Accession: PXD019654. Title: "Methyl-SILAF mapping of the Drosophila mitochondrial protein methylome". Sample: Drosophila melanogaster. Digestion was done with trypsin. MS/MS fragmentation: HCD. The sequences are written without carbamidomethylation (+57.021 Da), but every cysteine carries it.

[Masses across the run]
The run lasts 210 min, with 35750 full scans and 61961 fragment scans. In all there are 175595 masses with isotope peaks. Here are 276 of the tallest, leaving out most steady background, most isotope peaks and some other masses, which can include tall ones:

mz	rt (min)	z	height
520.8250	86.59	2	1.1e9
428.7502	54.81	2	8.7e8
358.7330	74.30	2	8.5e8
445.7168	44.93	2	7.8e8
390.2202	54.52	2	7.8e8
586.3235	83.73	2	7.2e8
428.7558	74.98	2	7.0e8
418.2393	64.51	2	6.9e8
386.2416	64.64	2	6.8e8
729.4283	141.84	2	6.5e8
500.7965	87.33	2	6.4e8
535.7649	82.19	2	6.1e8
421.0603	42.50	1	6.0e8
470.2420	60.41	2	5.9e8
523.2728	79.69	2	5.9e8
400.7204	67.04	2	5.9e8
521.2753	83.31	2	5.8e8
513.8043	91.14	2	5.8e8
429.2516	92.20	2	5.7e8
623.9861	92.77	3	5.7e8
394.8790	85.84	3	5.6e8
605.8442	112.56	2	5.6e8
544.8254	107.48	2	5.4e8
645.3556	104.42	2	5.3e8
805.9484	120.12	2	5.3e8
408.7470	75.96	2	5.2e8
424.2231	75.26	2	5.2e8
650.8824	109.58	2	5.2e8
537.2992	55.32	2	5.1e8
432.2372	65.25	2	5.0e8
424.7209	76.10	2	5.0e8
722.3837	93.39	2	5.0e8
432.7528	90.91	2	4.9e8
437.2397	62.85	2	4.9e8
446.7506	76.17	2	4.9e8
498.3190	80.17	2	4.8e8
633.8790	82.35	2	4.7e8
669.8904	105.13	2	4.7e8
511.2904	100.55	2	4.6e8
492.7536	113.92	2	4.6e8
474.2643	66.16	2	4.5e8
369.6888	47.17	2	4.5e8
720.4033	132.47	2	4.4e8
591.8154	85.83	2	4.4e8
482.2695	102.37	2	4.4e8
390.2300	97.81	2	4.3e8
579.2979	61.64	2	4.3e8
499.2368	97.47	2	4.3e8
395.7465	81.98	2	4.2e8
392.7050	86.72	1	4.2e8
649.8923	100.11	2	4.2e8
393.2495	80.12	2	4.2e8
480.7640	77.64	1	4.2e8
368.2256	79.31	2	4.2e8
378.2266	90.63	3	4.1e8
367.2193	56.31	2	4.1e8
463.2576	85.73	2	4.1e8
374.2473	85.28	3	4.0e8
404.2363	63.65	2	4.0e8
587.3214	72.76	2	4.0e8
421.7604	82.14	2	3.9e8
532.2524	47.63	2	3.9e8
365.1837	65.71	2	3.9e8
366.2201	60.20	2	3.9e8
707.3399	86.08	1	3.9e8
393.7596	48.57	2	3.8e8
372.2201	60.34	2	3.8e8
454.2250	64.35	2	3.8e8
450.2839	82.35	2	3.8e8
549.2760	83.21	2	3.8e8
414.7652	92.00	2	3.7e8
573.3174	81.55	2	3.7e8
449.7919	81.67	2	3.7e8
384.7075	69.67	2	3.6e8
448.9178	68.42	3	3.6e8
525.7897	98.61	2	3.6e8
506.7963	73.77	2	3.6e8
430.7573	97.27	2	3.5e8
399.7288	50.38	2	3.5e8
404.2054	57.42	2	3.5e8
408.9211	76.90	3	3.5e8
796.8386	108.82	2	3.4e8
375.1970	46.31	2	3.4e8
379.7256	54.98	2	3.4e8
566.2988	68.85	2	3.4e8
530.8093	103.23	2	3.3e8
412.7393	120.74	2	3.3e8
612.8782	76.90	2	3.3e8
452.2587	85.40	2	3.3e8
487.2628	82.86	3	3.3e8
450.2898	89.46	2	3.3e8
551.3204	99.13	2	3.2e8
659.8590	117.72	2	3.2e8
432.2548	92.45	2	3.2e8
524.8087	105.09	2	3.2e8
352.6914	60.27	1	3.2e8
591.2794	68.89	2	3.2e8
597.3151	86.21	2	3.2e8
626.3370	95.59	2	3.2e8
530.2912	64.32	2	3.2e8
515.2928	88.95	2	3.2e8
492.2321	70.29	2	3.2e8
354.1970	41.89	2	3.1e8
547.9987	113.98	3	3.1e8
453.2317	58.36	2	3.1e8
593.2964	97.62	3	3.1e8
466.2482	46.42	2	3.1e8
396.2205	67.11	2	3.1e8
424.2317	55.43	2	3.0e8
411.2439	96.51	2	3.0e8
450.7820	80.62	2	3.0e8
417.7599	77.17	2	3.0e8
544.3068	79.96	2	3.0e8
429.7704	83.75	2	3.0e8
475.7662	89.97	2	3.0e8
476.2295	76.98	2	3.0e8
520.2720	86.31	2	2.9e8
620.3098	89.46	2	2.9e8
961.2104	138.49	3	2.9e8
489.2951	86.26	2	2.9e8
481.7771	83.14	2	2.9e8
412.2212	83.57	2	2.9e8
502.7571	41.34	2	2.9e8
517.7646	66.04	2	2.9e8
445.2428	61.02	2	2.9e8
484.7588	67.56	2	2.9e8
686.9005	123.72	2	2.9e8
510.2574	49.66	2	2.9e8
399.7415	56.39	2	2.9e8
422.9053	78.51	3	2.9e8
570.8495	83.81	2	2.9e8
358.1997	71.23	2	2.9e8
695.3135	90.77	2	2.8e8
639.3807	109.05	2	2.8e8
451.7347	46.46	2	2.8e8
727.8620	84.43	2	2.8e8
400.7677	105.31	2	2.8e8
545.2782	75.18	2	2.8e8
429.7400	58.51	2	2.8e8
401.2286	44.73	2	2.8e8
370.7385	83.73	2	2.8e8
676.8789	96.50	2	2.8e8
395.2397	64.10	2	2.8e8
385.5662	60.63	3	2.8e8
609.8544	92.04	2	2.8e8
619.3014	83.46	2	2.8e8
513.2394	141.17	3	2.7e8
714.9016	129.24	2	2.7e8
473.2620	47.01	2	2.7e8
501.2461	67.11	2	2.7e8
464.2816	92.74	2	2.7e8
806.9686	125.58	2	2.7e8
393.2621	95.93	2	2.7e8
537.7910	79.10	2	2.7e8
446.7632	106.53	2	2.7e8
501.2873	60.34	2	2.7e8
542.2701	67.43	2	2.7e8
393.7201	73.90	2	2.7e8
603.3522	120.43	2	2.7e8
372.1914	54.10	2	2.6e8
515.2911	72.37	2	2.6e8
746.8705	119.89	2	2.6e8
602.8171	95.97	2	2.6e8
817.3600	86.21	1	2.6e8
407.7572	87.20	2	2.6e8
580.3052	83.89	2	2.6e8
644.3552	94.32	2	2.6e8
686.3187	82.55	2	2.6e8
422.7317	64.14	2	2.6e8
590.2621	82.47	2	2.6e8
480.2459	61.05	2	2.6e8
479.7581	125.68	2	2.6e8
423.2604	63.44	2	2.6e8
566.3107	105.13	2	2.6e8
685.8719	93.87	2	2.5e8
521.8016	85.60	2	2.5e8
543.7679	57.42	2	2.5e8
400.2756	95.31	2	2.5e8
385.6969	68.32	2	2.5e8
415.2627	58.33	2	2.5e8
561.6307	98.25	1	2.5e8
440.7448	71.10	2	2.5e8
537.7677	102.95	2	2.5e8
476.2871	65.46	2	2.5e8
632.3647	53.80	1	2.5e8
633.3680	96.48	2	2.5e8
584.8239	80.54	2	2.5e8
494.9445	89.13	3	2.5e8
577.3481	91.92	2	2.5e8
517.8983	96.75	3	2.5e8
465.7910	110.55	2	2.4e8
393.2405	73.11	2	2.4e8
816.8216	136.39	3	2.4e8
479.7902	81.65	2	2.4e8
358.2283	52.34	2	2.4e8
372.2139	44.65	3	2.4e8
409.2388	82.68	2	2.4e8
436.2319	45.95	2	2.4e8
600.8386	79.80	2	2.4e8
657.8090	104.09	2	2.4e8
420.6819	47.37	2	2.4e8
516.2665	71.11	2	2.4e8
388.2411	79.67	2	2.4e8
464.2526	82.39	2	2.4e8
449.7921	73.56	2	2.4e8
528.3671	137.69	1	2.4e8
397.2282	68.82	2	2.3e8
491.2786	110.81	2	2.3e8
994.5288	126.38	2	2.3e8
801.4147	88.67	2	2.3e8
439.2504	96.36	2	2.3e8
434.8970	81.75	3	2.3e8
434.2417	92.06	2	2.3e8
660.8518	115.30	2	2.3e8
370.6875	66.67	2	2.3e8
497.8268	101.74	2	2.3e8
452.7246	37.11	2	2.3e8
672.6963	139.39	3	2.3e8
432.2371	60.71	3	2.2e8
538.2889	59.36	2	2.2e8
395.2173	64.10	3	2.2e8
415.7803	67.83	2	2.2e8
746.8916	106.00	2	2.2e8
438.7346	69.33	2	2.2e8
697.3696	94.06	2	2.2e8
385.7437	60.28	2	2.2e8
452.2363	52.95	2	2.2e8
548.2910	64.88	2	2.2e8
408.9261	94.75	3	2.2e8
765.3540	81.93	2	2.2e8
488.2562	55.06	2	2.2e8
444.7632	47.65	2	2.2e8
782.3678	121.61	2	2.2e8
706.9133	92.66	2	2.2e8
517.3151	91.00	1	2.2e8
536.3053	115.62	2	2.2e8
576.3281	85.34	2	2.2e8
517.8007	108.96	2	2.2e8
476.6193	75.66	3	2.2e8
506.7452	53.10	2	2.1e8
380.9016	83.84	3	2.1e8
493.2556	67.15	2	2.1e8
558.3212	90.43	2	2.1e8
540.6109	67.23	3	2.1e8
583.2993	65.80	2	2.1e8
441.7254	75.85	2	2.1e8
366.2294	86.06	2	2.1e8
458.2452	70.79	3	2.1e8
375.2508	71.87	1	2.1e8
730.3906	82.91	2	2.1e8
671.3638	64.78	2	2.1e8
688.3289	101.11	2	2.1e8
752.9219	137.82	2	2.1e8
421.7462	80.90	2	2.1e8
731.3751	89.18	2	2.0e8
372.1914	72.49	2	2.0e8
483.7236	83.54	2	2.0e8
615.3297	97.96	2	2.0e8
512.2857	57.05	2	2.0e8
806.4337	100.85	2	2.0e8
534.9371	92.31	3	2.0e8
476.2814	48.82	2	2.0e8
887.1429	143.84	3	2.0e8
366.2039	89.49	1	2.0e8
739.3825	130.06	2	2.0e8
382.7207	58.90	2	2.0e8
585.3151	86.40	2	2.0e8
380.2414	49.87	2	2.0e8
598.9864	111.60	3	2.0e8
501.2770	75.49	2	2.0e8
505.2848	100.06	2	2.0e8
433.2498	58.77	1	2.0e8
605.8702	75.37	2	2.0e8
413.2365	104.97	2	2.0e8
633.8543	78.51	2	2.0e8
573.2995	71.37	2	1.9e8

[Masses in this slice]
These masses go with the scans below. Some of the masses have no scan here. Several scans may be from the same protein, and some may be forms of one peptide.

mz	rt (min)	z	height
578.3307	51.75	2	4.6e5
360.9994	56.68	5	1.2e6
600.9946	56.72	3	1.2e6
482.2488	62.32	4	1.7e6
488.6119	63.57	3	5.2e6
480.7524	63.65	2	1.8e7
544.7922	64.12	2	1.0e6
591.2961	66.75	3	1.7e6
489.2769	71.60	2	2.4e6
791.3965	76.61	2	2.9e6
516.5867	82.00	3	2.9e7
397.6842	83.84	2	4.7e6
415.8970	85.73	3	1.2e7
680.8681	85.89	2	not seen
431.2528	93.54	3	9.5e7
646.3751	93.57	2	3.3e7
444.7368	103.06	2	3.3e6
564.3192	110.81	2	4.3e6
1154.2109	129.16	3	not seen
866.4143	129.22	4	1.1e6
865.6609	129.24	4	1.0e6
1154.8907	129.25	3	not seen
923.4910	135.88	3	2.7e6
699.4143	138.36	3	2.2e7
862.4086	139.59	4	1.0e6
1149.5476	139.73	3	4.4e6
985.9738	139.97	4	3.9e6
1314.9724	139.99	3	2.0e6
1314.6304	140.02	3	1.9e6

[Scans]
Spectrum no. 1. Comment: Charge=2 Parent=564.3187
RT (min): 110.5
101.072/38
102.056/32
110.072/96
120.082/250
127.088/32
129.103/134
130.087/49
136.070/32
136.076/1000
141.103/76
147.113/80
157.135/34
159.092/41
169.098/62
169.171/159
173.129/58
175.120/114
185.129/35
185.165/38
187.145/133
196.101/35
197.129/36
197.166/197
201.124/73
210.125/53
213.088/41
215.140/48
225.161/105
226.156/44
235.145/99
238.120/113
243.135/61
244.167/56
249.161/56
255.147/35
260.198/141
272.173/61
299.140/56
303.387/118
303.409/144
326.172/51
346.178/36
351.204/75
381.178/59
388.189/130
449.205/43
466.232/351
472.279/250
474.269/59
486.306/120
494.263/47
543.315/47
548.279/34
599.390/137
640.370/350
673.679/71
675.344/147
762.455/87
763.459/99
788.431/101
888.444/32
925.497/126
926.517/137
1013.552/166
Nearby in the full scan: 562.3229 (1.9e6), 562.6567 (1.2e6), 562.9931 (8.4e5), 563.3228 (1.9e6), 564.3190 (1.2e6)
Peak labels:
ion	m/z
y(1)	175.120
y(2)	272.173
y(4)	486.306
y(5)	599.390
y(6)	762.455
b(2)	201.124
y(2)-NH3	255.147
y(4)-NH3 2+	235.145
b(3)-H2O	346.178
a(2)	173.129
imm. Y	136.076
y(6) isotope	763.459
Candidates, best first:
  ISYYLTLPR selected as M+2 - very likely

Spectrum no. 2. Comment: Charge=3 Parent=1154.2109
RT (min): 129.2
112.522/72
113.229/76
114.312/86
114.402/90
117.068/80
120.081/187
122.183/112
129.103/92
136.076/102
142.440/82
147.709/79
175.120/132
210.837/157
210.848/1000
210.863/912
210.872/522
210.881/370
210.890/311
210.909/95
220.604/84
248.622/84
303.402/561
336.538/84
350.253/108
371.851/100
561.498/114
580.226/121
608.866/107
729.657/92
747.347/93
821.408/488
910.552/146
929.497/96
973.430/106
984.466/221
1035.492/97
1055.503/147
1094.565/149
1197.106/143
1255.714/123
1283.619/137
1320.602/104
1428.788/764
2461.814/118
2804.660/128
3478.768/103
Peak labels:
ion	m/z
y(1)	175.120
y(8)	984.466
y(9)	1055.503
y(11)	1283.619
b(5)	580.226
b(7)	821.408
imm. F	120.081
imm. Y	136.076
Candidates, best first:
  TSDFEKLPDKPGDEELDM(ox)LDLAYELTDTSR selected as M+1 - toss-up

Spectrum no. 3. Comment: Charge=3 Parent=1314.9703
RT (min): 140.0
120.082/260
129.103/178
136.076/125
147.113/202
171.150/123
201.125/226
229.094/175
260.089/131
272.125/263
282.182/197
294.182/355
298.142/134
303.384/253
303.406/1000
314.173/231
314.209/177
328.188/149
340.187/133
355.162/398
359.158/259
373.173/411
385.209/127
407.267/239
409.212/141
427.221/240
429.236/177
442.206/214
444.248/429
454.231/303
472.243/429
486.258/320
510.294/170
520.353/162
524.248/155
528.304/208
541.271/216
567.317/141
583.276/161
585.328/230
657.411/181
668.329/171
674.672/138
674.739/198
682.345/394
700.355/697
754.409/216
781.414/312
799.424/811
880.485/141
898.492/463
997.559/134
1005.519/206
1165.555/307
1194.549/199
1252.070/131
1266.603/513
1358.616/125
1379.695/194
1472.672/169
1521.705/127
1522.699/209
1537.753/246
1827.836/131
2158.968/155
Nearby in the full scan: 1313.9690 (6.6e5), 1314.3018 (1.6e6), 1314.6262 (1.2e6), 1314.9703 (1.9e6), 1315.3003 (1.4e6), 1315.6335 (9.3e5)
Peak labels:
ion	m/z
y(1)	147.113
y(2)	294.182
y(3)	407.267
y(4)	520.353
y(5)	657.411
y(8)	1005.519
y(9)	1165.555
y(9) 2+	583.276
y(10)	1266.603
y(11)	1379.695
y(13)	1537.753
y(19)	2158.968
y(27) 2+	1521.705
b(3)	272.125
b(4)	359.158
b(5)	472.243
b(6)	585.328
b(7)	700.355
b(8)	799.424
b(9)	898.492
b(10)	997.559
b(5)-H2O	454.231
b(6)-H2O	567.317
b(7)-H2O	682.345
b(8)-H2O	781.414
b(9)-H2O	880.485
a(2)	129.103
a(5)	444.248
int. SL	201.125
int. NN	229.094
int. GDS	260.089
int. DVV	314.173
int. SLL	314.209
int. LDV	328.188
int. GDSL	373.173
int. DSLL	429.236
int. VNNN	442.206
imm. F	120.082
Candidates, best first:
  VGDSLLDVVVNNNVDLDGFGACEGTLTCSTCHLIFK selected as M+3 - very likely
  VGDSLLDVVVNNN(deam)VDLDGFGACEGTLTCSTCHLIFK selected as M+2 - long shot
Either deamidation, or the instrument picked a heavier isotope.

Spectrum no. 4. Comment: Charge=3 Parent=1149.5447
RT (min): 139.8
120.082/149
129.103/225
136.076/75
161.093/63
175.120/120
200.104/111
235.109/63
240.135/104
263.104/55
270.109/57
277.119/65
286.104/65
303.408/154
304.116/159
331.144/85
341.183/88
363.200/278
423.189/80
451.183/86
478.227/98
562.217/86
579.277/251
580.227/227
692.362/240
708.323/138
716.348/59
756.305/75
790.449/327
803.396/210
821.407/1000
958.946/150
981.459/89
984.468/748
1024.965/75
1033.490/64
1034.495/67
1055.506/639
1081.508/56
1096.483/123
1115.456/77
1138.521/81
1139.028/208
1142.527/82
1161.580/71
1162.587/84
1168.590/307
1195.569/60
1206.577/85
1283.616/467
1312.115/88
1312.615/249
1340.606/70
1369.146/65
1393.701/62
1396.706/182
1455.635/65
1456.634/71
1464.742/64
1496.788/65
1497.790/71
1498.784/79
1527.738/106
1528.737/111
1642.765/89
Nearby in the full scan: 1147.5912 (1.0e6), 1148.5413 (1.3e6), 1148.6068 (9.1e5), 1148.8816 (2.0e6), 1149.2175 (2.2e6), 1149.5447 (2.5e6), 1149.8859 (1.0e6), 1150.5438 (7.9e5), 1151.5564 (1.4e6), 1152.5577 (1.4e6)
Peak labels:
ion	m/z
y(1)	175.120
y(3)	363.200
y(4)	478.227
y(5)	579.277
y(6)	692.362
y(8)	984.468
y(9)	1055.506
y(10)	1168.590
y(11)	1283.616
y(12)	1396.706
y(13)	1527.738
y(14)	1642.765
b(3)	304.116
b(4)	451.183
b(5)	580.227
b(6)	708.323
b(7)	821.407
b(9)	1033.490
b(10)	1161.580
b(17) 2+	958.946
b(20) 2+	1138.521
b(23) 2+	1312.115
b(3)-H2O	286.104
b(5)-H2O	562.217
b(7)-H2O	803.396
a(2)	161.093
a(4)	423.189
int. AY	235.109
int. DF	263.104
int. PGD	270.109
int. FE	277.119
int. PDK	341.183
imm. F	120.082
imm. Y	136.076
b(9) isotope	1034.495
b(20) 2+ isotope	1139.028
b(10) isotope	1162.587
b(23) 2+ isotope	1312.615
y(13) isotope	1528.737
Candidates, best first:
  TSDFEKLPDKPGDEELDMLDLAYELTDTSR selected as M+3 - near certain

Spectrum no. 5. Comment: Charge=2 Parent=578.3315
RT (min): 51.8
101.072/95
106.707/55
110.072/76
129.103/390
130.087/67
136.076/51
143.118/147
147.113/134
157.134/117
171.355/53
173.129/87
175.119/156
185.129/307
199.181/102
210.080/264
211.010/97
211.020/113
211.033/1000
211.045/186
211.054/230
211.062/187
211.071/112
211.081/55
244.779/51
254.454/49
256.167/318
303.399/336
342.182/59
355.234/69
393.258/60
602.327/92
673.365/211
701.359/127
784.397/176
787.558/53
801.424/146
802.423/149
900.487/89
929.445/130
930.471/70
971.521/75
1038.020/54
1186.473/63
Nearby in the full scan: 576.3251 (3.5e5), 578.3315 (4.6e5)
Peak labels:
ion	m/z
y(1)	147.113
y(5)	602.327
y(6)	673.365
y(7)	801.424
y(8)	900.487
y(9)	971.521
b(2)	185.129
b(3)	256.167
b(4)	355.234
y(1)-H2O	129.103
y(1)-NH3	130.087
y(7)-NH3	784.397
a(2)	157.134
imm. Q	101.072
y(7) isotope	802.423
Candidates, best first:
  LAAVQAAQQQK - near certain

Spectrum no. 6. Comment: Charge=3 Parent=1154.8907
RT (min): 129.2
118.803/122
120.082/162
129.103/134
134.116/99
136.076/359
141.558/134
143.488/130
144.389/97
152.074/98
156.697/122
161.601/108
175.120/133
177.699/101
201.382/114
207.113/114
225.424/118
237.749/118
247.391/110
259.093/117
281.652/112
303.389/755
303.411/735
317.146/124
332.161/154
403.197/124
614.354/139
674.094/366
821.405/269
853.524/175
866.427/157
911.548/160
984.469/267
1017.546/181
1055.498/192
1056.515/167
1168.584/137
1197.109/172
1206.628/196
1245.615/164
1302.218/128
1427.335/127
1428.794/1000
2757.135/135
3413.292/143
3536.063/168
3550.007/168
Peak labels:
ion	m/z
y(1)	175.120
y(8)	984.469
y(9)	1055.498
y(10)	1168.584
b(7)	821.405
imm. F	120.082
imm. Y	136.076
Candidates, best first:
  TSDFEKLPDKPGDEELDM(ox)LDLAYELTDTSR selected as M+3 - toss-up

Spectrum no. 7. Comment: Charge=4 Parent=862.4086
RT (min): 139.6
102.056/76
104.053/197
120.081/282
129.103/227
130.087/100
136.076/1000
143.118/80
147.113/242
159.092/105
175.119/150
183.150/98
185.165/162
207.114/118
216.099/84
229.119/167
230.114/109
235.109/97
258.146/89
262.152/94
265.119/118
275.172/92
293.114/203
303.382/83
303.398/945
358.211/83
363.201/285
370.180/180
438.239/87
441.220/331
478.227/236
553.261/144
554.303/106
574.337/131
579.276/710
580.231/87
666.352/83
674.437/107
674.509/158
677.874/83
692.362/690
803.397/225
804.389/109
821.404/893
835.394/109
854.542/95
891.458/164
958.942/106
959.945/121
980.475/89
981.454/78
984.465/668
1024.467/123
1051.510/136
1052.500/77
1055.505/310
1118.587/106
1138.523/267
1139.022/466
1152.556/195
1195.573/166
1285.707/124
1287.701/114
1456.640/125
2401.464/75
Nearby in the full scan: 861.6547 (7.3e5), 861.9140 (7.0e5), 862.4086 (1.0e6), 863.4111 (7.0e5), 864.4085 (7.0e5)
Peak labels:
ion	m/z
y(1)	175.119
y(2)	262.152
y(3)	363.201
y(4)	478.227
y(5)	579.276
y(6)	692.362
y(8)	984.465
y(9)	1055.505
y(21) 3+	804.389
b(5)	580.231
b(7)	821.404
b(17) 2+	958.942
b(18) 2+	1024.467
b(20) 2+	1138.523
b(7)-H2O	803.397
int. AY-CO	207.114
int. LD	229.119
int. AY	235.109
int. EK	258.146
int. YE-CO	265.119
int. YE	293.114
int. PDKP	438.239
imm. E	102.056
imm. M	104.053
imm. F	120.081
imm. Y	136.076
b(20) 2+ isotope	1139.022
Candidates, best first:
  TSDFEKLPDKPGDEELDMLDLAYELTDTSR selected as M+3 - very likely

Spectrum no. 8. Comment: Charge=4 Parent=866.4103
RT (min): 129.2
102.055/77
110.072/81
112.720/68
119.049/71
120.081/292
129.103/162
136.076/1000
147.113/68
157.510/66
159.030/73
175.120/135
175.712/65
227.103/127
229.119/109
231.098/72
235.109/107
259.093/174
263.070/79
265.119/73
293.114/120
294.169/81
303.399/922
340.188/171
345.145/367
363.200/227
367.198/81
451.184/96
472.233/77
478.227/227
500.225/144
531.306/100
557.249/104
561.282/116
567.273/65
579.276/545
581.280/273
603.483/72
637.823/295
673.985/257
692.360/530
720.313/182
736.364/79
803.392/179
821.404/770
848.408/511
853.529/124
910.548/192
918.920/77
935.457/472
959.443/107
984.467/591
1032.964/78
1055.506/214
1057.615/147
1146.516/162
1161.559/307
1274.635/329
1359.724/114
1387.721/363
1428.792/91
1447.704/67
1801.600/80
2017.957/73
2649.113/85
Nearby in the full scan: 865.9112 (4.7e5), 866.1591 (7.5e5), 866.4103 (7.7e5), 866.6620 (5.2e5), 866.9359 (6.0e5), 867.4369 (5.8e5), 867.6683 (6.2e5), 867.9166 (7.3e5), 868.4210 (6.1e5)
Peak labels:
ion	m/z
y(1)	175.120
y(3)	363.200
y(4)	478.227
y(5)	579.276
y(6)	692.360
y(8)	984.467
y(9)	1055.506
b(4)	451.184
b(7)	821.404
b(20) 2+	1146.516
b(7)-H2O	803.392
int. LD	229.119
int. EE-CO	231.098
int. AY	235.109
int. EE	259.093
int. DM(ox)	263.070
int. YE-CO	265.119
int. YE	293.114
imm. E	102.055
imm. F	120.081
imm. Y	136.076
Candidates, best first:
  TSDFEKLPDKPGDEELDM(ox)LDLAYELTDTSR selected as M+3 - toss-up
  TSDFEKLPDKP(ox)GDEELDMLDLAYELTDTSR selected as M+3 - long shot
The peaks do not settle the modification site.

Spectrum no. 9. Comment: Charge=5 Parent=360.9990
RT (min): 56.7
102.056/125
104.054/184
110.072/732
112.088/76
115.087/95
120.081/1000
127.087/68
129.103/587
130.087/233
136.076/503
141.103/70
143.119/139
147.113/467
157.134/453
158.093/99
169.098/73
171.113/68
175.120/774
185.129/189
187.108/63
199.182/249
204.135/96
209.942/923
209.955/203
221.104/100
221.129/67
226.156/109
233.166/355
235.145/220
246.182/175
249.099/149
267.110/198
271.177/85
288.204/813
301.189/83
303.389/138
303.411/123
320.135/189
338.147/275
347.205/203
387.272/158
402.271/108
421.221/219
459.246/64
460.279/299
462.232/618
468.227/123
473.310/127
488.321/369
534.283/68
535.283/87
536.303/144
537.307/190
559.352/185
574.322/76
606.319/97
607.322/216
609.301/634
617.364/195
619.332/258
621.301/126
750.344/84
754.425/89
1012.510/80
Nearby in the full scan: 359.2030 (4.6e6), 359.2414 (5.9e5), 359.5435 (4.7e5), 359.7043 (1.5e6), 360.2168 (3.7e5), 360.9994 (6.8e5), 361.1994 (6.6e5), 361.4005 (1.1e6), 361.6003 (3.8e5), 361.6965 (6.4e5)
Peak labels:
ion	m/z
y(1)	175.120
y(2)	288.204
y(3)	387.272
y(4)	488.321
y(5)	617.364
y(6)	754.425
y(8)	1012.510
y(10) 2+	619.332
y(1)-NH3	158.093
y(2)-NH3	271.177
a(2)	199.182
int. AEH-H2O	320.135
int. AEH	338.147
int. PKEEH	621.301
int. PKEEHE	750.344
imm. E	102.056
imm. H	110.072
imm. R-NH3	112.088
Candidates, best first:
  ILAEHPKEEHETVIR - near certain

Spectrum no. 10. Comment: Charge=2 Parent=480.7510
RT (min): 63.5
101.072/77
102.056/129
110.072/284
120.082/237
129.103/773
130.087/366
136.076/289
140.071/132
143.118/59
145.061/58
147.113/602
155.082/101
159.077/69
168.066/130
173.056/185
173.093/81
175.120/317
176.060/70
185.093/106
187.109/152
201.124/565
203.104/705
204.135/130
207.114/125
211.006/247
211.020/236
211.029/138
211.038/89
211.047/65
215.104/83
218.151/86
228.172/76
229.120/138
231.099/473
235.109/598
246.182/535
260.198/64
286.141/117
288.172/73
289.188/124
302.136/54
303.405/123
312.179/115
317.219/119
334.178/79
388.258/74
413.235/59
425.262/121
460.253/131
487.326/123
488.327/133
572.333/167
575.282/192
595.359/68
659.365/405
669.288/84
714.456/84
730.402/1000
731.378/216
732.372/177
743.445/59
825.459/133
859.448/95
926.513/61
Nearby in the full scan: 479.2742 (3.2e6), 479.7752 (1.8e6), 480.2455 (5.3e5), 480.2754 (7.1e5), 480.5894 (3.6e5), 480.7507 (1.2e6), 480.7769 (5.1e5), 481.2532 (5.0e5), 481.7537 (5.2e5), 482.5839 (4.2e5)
Peak labels:
ion	m/z
y(1)	175.120
y(2)	312.179
y(3)	425.262
y(4)	572.333
y(5)	659.365
y(6)	730.402
y(7)	859.448
b(2)	231.099
b(3)	302.136
a(2)	203.104
imm. E	102.056
imm. H	110.072
imm. F	120.082
Candidates, best first:
  TEASFLHR - near certain
Probably mixed in: DGANIVVAAK/2 at m/z 479.27, with y(1) 147.113, b(2) 173.056, y(2) 218.151, y(3) 289.188, y(4) 388.258, y(5) 487.326, y(7) 714.456

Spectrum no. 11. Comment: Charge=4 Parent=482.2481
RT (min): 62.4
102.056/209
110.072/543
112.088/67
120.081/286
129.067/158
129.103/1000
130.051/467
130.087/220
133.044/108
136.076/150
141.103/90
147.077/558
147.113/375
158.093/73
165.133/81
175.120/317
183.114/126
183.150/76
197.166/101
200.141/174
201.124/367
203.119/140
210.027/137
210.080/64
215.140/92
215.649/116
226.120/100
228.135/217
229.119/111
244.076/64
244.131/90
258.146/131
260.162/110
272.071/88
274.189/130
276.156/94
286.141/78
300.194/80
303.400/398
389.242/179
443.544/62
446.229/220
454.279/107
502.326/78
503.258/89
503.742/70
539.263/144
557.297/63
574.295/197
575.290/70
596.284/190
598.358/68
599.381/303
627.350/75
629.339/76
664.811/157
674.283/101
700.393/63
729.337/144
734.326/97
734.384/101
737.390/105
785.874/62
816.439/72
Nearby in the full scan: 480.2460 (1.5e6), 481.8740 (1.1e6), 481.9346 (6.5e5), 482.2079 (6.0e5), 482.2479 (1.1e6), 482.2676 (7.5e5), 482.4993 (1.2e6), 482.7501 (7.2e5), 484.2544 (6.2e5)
Peak labels:
ion	m/z
y(1)	175.120
y(3) 2+	215.649
y(7) 2+	446.229
y(8) 2+	503.742
y(9) 2+	539.263
y(10) 2+	596.284
y(11) 2+	664.811
y(11) 3+	443.544
y(12) 2+	729.337
y(13) 2+	785.874
b(5)	598.358
b(10) 2+	575.290
y(1)-NH3	158.093
y(5)-NH3	629.339
imm. E	102.056
imm. H	110.072
imm. R-NH3	112.088
Candidates, best first:
  KLNIEHNADNMSEVRR - near certain

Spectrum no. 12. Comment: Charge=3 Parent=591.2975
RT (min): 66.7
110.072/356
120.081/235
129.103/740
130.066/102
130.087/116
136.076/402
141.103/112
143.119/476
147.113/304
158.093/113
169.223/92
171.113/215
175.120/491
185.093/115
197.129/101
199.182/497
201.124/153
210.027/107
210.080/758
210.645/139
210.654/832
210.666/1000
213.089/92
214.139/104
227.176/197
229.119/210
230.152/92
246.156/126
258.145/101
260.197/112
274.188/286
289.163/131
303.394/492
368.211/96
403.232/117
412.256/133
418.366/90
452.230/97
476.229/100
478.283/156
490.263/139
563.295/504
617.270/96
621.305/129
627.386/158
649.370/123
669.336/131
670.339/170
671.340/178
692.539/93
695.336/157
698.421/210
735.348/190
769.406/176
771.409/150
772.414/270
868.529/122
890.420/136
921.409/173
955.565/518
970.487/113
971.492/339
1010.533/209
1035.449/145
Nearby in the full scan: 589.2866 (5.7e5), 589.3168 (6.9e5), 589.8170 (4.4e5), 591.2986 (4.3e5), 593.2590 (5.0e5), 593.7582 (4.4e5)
Peak labels:
ion	m/z
y(1)	175.120
y(2)	274.188
y(3)	403.232
y(4)	490.263
y(5)	621.305
y(6)	735.348
y(8)	921.409
y(9)	1035.449
b(6) 2+	368.211
y(1)-NH3	158.093
imm. H	110.072
Candidates, best first:
  KLNIEHNADNMSEVR selected as M+2 - near certain

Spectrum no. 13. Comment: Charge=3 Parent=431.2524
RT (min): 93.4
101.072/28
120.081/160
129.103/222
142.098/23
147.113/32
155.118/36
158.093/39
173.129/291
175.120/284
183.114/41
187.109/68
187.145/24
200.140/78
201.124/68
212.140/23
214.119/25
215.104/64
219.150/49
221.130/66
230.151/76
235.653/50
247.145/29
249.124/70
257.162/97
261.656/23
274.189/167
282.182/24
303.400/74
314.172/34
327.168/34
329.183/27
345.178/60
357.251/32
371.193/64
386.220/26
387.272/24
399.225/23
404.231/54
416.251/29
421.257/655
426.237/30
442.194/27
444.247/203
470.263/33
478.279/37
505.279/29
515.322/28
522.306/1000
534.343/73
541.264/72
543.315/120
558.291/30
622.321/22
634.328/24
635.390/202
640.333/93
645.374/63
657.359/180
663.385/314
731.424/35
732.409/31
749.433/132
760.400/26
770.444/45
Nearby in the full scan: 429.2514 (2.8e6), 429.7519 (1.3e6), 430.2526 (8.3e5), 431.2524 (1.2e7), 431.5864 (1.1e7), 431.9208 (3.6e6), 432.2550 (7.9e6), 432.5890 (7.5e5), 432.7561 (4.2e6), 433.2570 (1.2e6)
Peak labels:
ion	m/z
y(1)	175.120
y(2)	274.189
y(3)	421.257
y(4)	522.306
y(4) 2+	261.656
y(5)	635.390
y(6)	749.433
b(2)	230.151
b(3)	345.178
b(4)	444.247
b(5)	543.315
b(6)	657.359
b(6) 2+	329.183
b(7)	770.444
y(1)-NH3	158.093
y(2)-NH3	257.162
y(3)-NH3	404.231
y(4)-NH3	505.279
y(6)-H2O	731.424
y(6)-NH3	732.409
b(2)-H2O	212.140
b(3)-H2O	327.168
b(4)-H2O	426.237
b(6)-NH3	640.333
a(4)	416.251
a(5)	515.322
int. DV-CO	187.109
int. VN	214.119
int. DV	215.104
int. FV-CO	219.150
int. TF-CO	221.130
int. FV	247.145
int. TF	249.124
int. DVV	314.172
imm. F	120.081
Candidates, best first:
  TKDVVNITFVR - very likely

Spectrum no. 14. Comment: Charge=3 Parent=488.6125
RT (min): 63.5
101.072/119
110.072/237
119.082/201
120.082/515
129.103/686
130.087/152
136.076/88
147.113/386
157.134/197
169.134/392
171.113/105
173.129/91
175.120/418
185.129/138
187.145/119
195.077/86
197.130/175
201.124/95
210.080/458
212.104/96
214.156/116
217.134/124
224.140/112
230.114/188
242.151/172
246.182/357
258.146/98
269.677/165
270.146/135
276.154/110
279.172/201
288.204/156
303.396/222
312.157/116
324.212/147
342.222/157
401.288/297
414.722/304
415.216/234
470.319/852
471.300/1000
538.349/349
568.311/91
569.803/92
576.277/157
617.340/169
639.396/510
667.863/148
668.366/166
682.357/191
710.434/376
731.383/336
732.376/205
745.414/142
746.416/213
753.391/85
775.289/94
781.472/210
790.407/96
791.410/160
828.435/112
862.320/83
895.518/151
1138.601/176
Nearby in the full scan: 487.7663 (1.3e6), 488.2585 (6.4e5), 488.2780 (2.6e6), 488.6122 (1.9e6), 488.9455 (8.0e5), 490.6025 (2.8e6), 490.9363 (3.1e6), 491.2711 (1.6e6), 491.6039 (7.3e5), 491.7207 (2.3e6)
Peak labels:
ion	m/z
y(1)	175.120
y(2)	288.204
y(3)	401.288
y(4)	538.349
y(4) 2+	269.677
y(5)	639.396
y(6)	710.434
y(7)	781.472
y(8)	895.518
y(10)	1138.601
y(10) 2+	569.803
y(12) 2+	667.863
b(5)	568.311
b(6)	682.357
b(7)	753.391
int. PVD	312.157
imm. Q	101.072
imm. H	110.072
y(12) 2+ isotope	668.366
Candidates, best first:
  KPVDQNAATHLIR selected as M+1 - near certain

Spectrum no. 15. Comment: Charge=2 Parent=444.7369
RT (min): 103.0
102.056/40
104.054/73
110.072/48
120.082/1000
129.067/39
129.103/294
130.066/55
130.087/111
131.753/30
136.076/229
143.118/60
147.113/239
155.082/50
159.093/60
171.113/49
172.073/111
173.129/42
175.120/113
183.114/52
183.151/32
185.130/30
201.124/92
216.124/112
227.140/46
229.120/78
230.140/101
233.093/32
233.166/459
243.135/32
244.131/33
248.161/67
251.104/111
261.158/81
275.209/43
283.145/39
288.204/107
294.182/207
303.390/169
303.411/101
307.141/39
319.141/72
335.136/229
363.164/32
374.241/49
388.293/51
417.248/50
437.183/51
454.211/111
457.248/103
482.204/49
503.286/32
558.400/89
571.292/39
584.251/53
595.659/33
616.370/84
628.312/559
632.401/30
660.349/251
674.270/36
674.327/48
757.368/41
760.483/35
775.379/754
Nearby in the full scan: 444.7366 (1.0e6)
Peak labels:
ion	m/z
y(1)	147.113
y(2)	294.182
y(3)	457.248
y(4)	571.292
y(5)	628.312
y(6)	775.379
b(2)	261.158
y(1)-H2O	129.103
y(1)-NH3	130.087
a(2)	233.166
int. GN	172.073
int. FGN	319.141
int. GNY	335.136
int. FGNY	482.204
imm. F	120.082
imm. Y	136.076
Candidates, best first:
  LFGNYFK - near certain

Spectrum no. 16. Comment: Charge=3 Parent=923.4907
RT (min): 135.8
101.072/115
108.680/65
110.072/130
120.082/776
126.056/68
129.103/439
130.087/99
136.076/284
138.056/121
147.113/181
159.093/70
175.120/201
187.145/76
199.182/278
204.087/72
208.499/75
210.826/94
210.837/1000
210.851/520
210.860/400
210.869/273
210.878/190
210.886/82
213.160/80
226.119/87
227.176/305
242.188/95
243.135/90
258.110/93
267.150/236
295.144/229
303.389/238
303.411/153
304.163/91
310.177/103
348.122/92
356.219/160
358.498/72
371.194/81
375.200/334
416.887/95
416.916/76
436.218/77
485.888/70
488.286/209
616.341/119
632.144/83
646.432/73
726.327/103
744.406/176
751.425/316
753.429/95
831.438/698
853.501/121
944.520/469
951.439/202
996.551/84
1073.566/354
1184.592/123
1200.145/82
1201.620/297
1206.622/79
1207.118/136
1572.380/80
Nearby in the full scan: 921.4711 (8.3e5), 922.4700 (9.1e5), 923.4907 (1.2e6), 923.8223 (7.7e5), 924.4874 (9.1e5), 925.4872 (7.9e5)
Peak labels:
ion	m/z
y(1)	175.120
y(2)	304.163
y(3)	375.200
y(4)	488.286
y(5)	616.341
y(6)	744.406
y(7)	831.438
y(8)	944.520
y(9)	1073.566
y(10)	1201.620
y(21) 2+	1206.622
b(2)	227.176
b(3)	356.219
b(7)	853.501
y(10)-NH3	1184.592
a(2)	199.182
int. LQE	371.194
imm. Q	101.072
y(21) 2+ isotope	1207.118
Candidates, best first:
  ILEPMRLPEGDTTLQEISQQLAER selected as M+1 - near certain

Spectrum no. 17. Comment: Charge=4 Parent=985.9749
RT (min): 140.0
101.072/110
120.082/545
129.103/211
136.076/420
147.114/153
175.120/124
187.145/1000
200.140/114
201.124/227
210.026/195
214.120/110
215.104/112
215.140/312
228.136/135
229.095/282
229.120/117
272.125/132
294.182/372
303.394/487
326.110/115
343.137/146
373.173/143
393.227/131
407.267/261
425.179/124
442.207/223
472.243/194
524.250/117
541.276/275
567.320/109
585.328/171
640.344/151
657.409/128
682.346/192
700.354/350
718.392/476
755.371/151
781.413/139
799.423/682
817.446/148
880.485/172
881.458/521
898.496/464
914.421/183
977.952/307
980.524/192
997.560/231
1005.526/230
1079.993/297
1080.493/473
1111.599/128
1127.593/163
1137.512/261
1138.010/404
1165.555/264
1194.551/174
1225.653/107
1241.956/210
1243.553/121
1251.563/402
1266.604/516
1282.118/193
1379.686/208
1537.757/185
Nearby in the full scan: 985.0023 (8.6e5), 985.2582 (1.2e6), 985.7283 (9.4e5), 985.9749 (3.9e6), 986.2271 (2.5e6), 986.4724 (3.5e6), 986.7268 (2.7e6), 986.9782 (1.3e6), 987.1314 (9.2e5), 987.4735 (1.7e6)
Peak labels:
ion	m/z
y(1)	147.114
y(2)	294.182
y(3)	407.267
y(5)	657.409
y(6)	817.446
y(8)	1005.526
y(9)	1165.555
y(10)	1266.604
y(11)	1379.686
y(13)	1537.757
y(17) 2+	977.952
y(19) 2+	1079.993
y(20) 2+	1137.512
y(22) 2+	1251.563
b(3)	272.125
b(5)	472.243
b(6)	585.328
b(7)	700.354
b(8)	799.423
b(9)	898.496
b(10)	997.560
b(11)	1111.599
b(12)	1225.653
b(6)-H2O	567.320
b(7)-H2O	682.346
b(8)-H2O	781.413
b(9)-H2O	880.485
a(2)	129.103
int. TL-CO	187.145
int. SL	201.124
int. VN	214.120
int. DV	215.104
int. TL	215.140
int. NN	229.095
int. LD	229.120
int. NNN	343.137
int. GDSL	373.173
int. VNNN	442.207
imm. F	120.082
y(19) 2+ isotope	1080.493
y(20) 2+ isotope	1138.010
Candidates, best first:
  VGDSLLDVVVNNNVDLDGFGACEGTLTCSTCHLIFK selected as M+1 - very likely

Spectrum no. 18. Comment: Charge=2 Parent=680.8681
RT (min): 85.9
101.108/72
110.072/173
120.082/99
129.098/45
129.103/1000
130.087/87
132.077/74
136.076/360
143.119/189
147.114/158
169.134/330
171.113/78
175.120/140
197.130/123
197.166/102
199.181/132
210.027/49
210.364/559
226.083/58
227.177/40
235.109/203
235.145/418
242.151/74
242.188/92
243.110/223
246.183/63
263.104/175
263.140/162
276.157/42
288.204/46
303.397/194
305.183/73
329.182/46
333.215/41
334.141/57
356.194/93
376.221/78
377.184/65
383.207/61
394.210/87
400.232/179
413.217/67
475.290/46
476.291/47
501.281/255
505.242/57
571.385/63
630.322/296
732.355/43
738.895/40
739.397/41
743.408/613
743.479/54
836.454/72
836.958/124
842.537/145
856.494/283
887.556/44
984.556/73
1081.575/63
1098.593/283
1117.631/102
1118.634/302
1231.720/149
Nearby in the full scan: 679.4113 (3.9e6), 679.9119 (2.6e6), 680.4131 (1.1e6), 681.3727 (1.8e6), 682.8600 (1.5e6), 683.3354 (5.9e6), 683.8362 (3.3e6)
Peak labels:
ion	m/z
y(1)	175.120
y(3)	400.232
y(4)	501.281
y(5)	630.322
y(6)	743.408
y(7)	856.494
y(8)	984.556
y(9)	1098.593
b(2)	263.140
b(3)	377.184
b(4)	505.242
y(3)-NH3	383.207
y(9)-NH3	1081.575
a(2)	235.145
int. NQL	356.194
imm. Y	136.076
Candidates, best first:
  YVNQLLETPQR - near certain
Probably mixed in: KIGGDVTVLVAGTK/2 at m/z 679.41, with y(1) 147.114, b(2) 242.188, y(3) 305.183, y(4) 376.221, y(5) 475.290, y(9) 887.556

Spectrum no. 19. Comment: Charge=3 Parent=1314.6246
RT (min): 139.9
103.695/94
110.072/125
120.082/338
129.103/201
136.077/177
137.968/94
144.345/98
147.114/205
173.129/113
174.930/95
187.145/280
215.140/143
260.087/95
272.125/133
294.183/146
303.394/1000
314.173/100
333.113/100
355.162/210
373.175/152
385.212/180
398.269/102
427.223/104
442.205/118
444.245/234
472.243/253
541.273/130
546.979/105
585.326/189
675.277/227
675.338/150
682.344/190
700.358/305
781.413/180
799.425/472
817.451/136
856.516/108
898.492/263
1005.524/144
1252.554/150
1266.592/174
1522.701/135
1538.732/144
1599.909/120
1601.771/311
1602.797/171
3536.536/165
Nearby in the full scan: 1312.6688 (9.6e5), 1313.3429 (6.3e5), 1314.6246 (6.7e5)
Peak labels:
ion	m/z
y(1)	147.114
y(2)	294.183
y(6)	817.451
y(8)	1005.524
y(10)	1266.592
b(3)	272.125
b(5)	472.243
b(6)	585.326
b(7)	700.358
b(8)	799.425
b(9)	898.492
b(7)-H2O	682.344
b(8)-H2O	781.413
a(2)	129.103
a(5)	444.245
int. GDS	260.087
int. DVV	314.173
int. GDSL	373.175
imm. H	110.072
imm. F	120.082
Candidates, best first:
  VGDSLLDVVVNN(deam)NVDLDGFGACEGTLTCSTCHLIFK selected as M+1 - long shot
  VGDSLLDVVVNNN(deam)VDLDGFGACEGTLTCSTCHLIFK selected as M+1 - long shot
  VGDSLLDVVVN(deam)NNVDLDGFGACEGTLTCSTCHLIFK selected as M+1 - long shot
  VGDSLLDVVVNNNVDLDGFGACEGTLTCSTCHLIFK selected as M+2 - long shot
Either deamidation, or the instrument picked a heavier isotope.

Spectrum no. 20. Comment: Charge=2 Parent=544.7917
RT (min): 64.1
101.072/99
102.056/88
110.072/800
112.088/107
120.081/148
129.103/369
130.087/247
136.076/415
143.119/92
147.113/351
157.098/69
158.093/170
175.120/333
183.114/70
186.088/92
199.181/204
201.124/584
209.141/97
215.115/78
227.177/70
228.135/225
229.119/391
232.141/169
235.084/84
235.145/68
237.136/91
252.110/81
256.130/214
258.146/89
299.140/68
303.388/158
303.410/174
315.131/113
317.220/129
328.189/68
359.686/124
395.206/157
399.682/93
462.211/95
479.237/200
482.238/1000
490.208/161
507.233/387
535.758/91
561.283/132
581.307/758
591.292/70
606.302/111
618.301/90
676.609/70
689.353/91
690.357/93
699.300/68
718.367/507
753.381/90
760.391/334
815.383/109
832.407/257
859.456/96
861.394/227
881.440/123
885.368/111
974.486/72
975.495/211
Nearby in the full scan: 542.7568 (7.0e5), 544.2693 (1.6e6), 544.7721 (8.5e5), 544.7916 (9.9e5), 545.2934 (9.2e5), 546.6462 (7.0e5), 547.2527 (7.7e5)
Peak labels:
ion	m/z
y(1)	147.113
y(3)	317.220
y(6)	689.353
y(7)	760.391
y(8)	859.456
b(2)	229.119
b(3)	328.189
y(1)-H2O	129.103
y(1)-NH3	130.087
a(2)	201.124
imm. Q	101.072
imm. E	102.056
y(6) isotope	690.357
Candidates, best first:
  DLVAQDEAVK selected as M+1 - near certain

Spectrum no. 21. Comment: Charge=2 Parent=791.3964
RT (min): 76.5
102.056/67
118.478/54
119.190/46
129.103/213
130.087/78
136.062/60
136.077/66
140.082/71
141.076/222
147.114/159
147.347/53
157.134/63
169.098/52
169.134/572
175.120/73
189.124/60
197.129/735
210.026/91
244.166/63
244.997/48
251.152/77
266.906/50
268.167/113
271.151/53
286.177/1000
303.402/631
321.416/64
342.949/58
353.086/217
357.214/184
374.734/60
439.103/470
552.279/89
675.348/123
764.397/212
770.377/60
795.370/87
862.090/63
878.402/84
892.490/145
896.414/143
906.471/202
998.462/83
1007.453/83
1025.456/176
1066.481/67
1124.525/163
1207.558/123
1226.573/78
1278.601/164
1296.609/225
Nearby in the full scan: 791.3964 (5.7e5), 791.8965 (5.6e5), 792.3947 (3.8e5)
Peak labels:
ion	m/z
y(2)	189.124
y(3)	286.177
y(4)	357.214
b(2)	251.152
b(5)	552.279
b(7)	795.370
b(8)	896.414
b(9)	1025.456
b(10)	1124.525
b(12)	1296.609
y(3)-H2O	268.167
b(8)-H2O	878.402
b(9)-H2O	1007.453
b(11)-H2O	1207.558
b(12)-H2O	1278.601
imm. E	102.056
Candidates, best first:
  LHSDVDQTEVTAPVA - near certain

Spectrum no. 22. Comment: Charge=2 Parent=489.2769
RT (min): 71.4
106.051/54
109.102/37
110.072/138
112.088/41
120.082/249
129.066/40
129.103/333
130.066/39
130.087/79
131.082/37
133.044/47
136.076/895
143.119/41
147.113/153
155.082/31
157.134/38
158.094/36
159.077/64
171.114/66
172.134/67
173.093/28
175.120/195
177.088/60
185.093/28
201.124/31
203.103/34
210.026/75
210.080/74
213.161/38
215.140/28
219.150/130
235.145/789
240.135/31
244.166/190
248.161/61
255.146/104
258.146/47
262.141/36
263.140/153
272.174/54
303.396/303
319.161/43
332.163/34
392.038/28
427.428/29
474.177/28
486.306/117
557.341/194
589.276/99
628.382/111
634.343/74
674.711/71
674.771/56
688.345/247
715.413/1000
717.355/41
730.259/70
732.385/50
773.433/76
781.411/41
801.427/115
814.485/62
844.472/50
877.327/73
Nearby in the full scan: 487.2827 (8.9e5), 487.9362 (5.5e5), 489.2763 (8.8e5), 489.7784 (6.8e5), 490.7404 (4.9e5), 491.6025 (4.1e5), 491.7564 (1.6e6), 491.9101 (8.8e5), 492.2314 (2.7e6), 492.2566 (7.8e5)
Peak labels:
ion	m/z
y(1)	175.120
y(2)	272.174
y(4)	486.306
y(5)	557.341
y(6)	628.382
y(7)	715.413
y(8)	814.485
b(2)	263.140
y(1)-NH3	158.094
y(2)-NH3	255.146
b(3)-H2O	332.163
a(2)	235.145
int. SA-CO	131.082
int. AT-H2O	155.082
int. SA	159.077
int. AT	173.093
int. TL	215.140
int. VSA-H2O	240.135
int. VSA	258.146
imm. R-NH3	112.088
imm. Y	136.076
Candidates, best first:
  YVSAATLPR - near certain

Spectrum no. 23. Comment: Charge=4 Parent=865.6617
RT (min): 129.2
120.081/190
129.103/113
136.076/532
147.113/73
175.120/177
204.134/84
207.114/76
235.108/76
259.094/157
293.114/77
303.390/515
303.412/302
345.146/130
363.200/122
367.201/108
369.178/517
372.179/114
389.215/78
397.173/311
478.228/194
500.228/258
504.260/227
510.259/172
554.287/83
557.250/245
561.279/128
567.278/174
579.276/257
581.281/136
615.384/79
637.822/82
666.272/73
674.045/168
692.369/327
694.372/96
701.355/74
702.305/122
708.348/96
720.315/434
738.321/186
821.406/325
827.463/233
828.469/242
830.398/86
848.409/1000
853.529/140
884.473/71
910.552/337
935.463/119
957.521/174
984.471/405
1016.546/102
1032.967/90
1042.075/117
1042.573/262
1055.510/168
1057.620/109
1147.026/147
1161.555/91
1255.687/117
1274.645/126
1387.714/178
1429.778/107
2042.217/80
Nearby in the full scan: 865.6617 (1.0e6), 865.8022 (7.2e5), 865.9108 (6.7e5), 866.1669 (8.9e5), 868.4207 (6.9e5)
Peak labels:
ion	m/z
y(1)	175.120
y(3)	363.200
y(4)	478.228
y(5)	579.276
y(6)	692.369
y(8)	984.471
y(9)	1055.510
b(7)	821.406
int. EEL	372.179
imm. F	120.081
imm. Y	136.076
Candidates, best first:
  TSDFEKLPDKPGDEELDM(ox)LDLAYELTDTSR - very likely
  TSDFEKLPDKP(ox)GDEELDMLDLAYELTDTSR - long shot
The peaks do not settle the modification site.

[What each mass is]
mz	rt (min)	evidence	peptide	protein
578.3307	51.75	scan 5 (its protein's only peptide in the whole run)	LAAVQAAQQQK	Hcs (rests on one peptide)
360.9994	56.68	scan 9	ILAEHPKEEHETVIR	Pdp
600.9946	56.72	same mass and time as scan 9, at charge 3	ILAEHPKEEHETVIR	Pdp
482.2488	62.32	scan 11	KLNIEHNADNMSEVRR	Pdp
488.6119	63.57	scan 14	KPVDQNAATHLIR selected as M+1	Pdp
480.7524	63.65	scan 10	TEASFLHR	Pdp
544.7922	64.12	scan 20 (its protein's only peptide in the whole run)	DLVAQDEAVK selected as M+1	GstO2 (rests on one peptide)
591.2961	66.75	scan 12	KLNIEHNADNMSEVR selected as M+2	Pdp
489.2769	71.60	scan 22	YVSAATLPR	Pdp
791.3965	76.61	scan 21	LHSDVDQTEVTAPVA	Pdp
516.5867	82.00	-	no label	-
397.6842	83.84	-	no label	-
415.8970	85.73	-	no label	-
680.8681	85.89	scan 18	YVNQLLETPQR	Pdp
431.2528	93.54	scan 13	TKDVVNITFVR	Fdx2
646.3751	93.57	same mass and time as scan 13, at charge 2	TKDVVNITFVR	Fdx2
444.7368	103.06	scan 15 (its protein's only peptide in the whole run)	LFGNYFK	EbpIII (rests on one peptide)
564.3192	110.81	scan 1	ISYYLTLPR selected as M+2	Pdp
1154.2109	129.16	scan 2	TSDFEKLPDKPGDEELDM(ox)LDLAYELTDTSR selected as M+1 (uncertain)	Fdx2, if the peptide is right
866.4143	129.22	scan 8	TSDFEKLPDKPGDEELDM(ox)LDLAYELTDTSR selected as M+3 (site uncertain)	Fdx2
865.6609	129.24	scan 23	TSDFEKLPDKPGDEELDM(ox)LDLAYELTDTSR (site uncertain)	Fdx2
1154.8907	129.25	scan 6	TSDFEKLPDKPGDEELDM(ox)LDLAYELTDTSR selected as M+3 (uncertain)	Fdx2, if the peptide is right
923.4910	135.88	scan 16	ILEPMRLPEGDTTLQEISQQLAER selected as M+1	Pdp
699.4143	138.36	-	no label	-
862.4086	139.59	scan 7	TSDFEKLPDKPGDEELDMLDLAYELTDTSR selected as M+3	Fdx2
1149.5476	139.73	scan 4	TSDFEKLPDKPGDEELDMLDLAYELTDTSR selected as M+3	Fdx2
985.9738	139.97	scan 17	VGDSLLDVVVNNNVDLDGFGACEGTLTCSTCHLIFK selected as M+1	Fdx2
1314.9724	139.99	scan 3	VGDSLLDVVVNNNVDLDGFGACEGTLTCSTCHLIFK selected as M+3	Fdx2
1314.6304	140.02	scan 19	VGDSLLDVVVNN(deam)NVDLDGFGACEGTLTCSTCHLIFK selected as M+1 (uncertain)	Fdx2

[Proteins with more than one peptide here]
- Scans 1, 9, 10, 11, 12, 14, 16, 18, 21 and 22: 10 peptides of GM14286p (Pdp, Q9W3Q1). These scans cover residues 77-84, 111-119, 160-170, 245-275, 371-394, 401-413, 428-436 and 461-475 of its 475 residues.
- Scans 3, 4, 7, 8, 13, 17, 19 and 23: 3 peptides of Adrenodoxin-like protein 2, mitochondrial (Fdx2, Q8SZA8). These scans cover residues 37-47 and 59-124 of its 152 residues. Scans 2 and 6 may belong here too.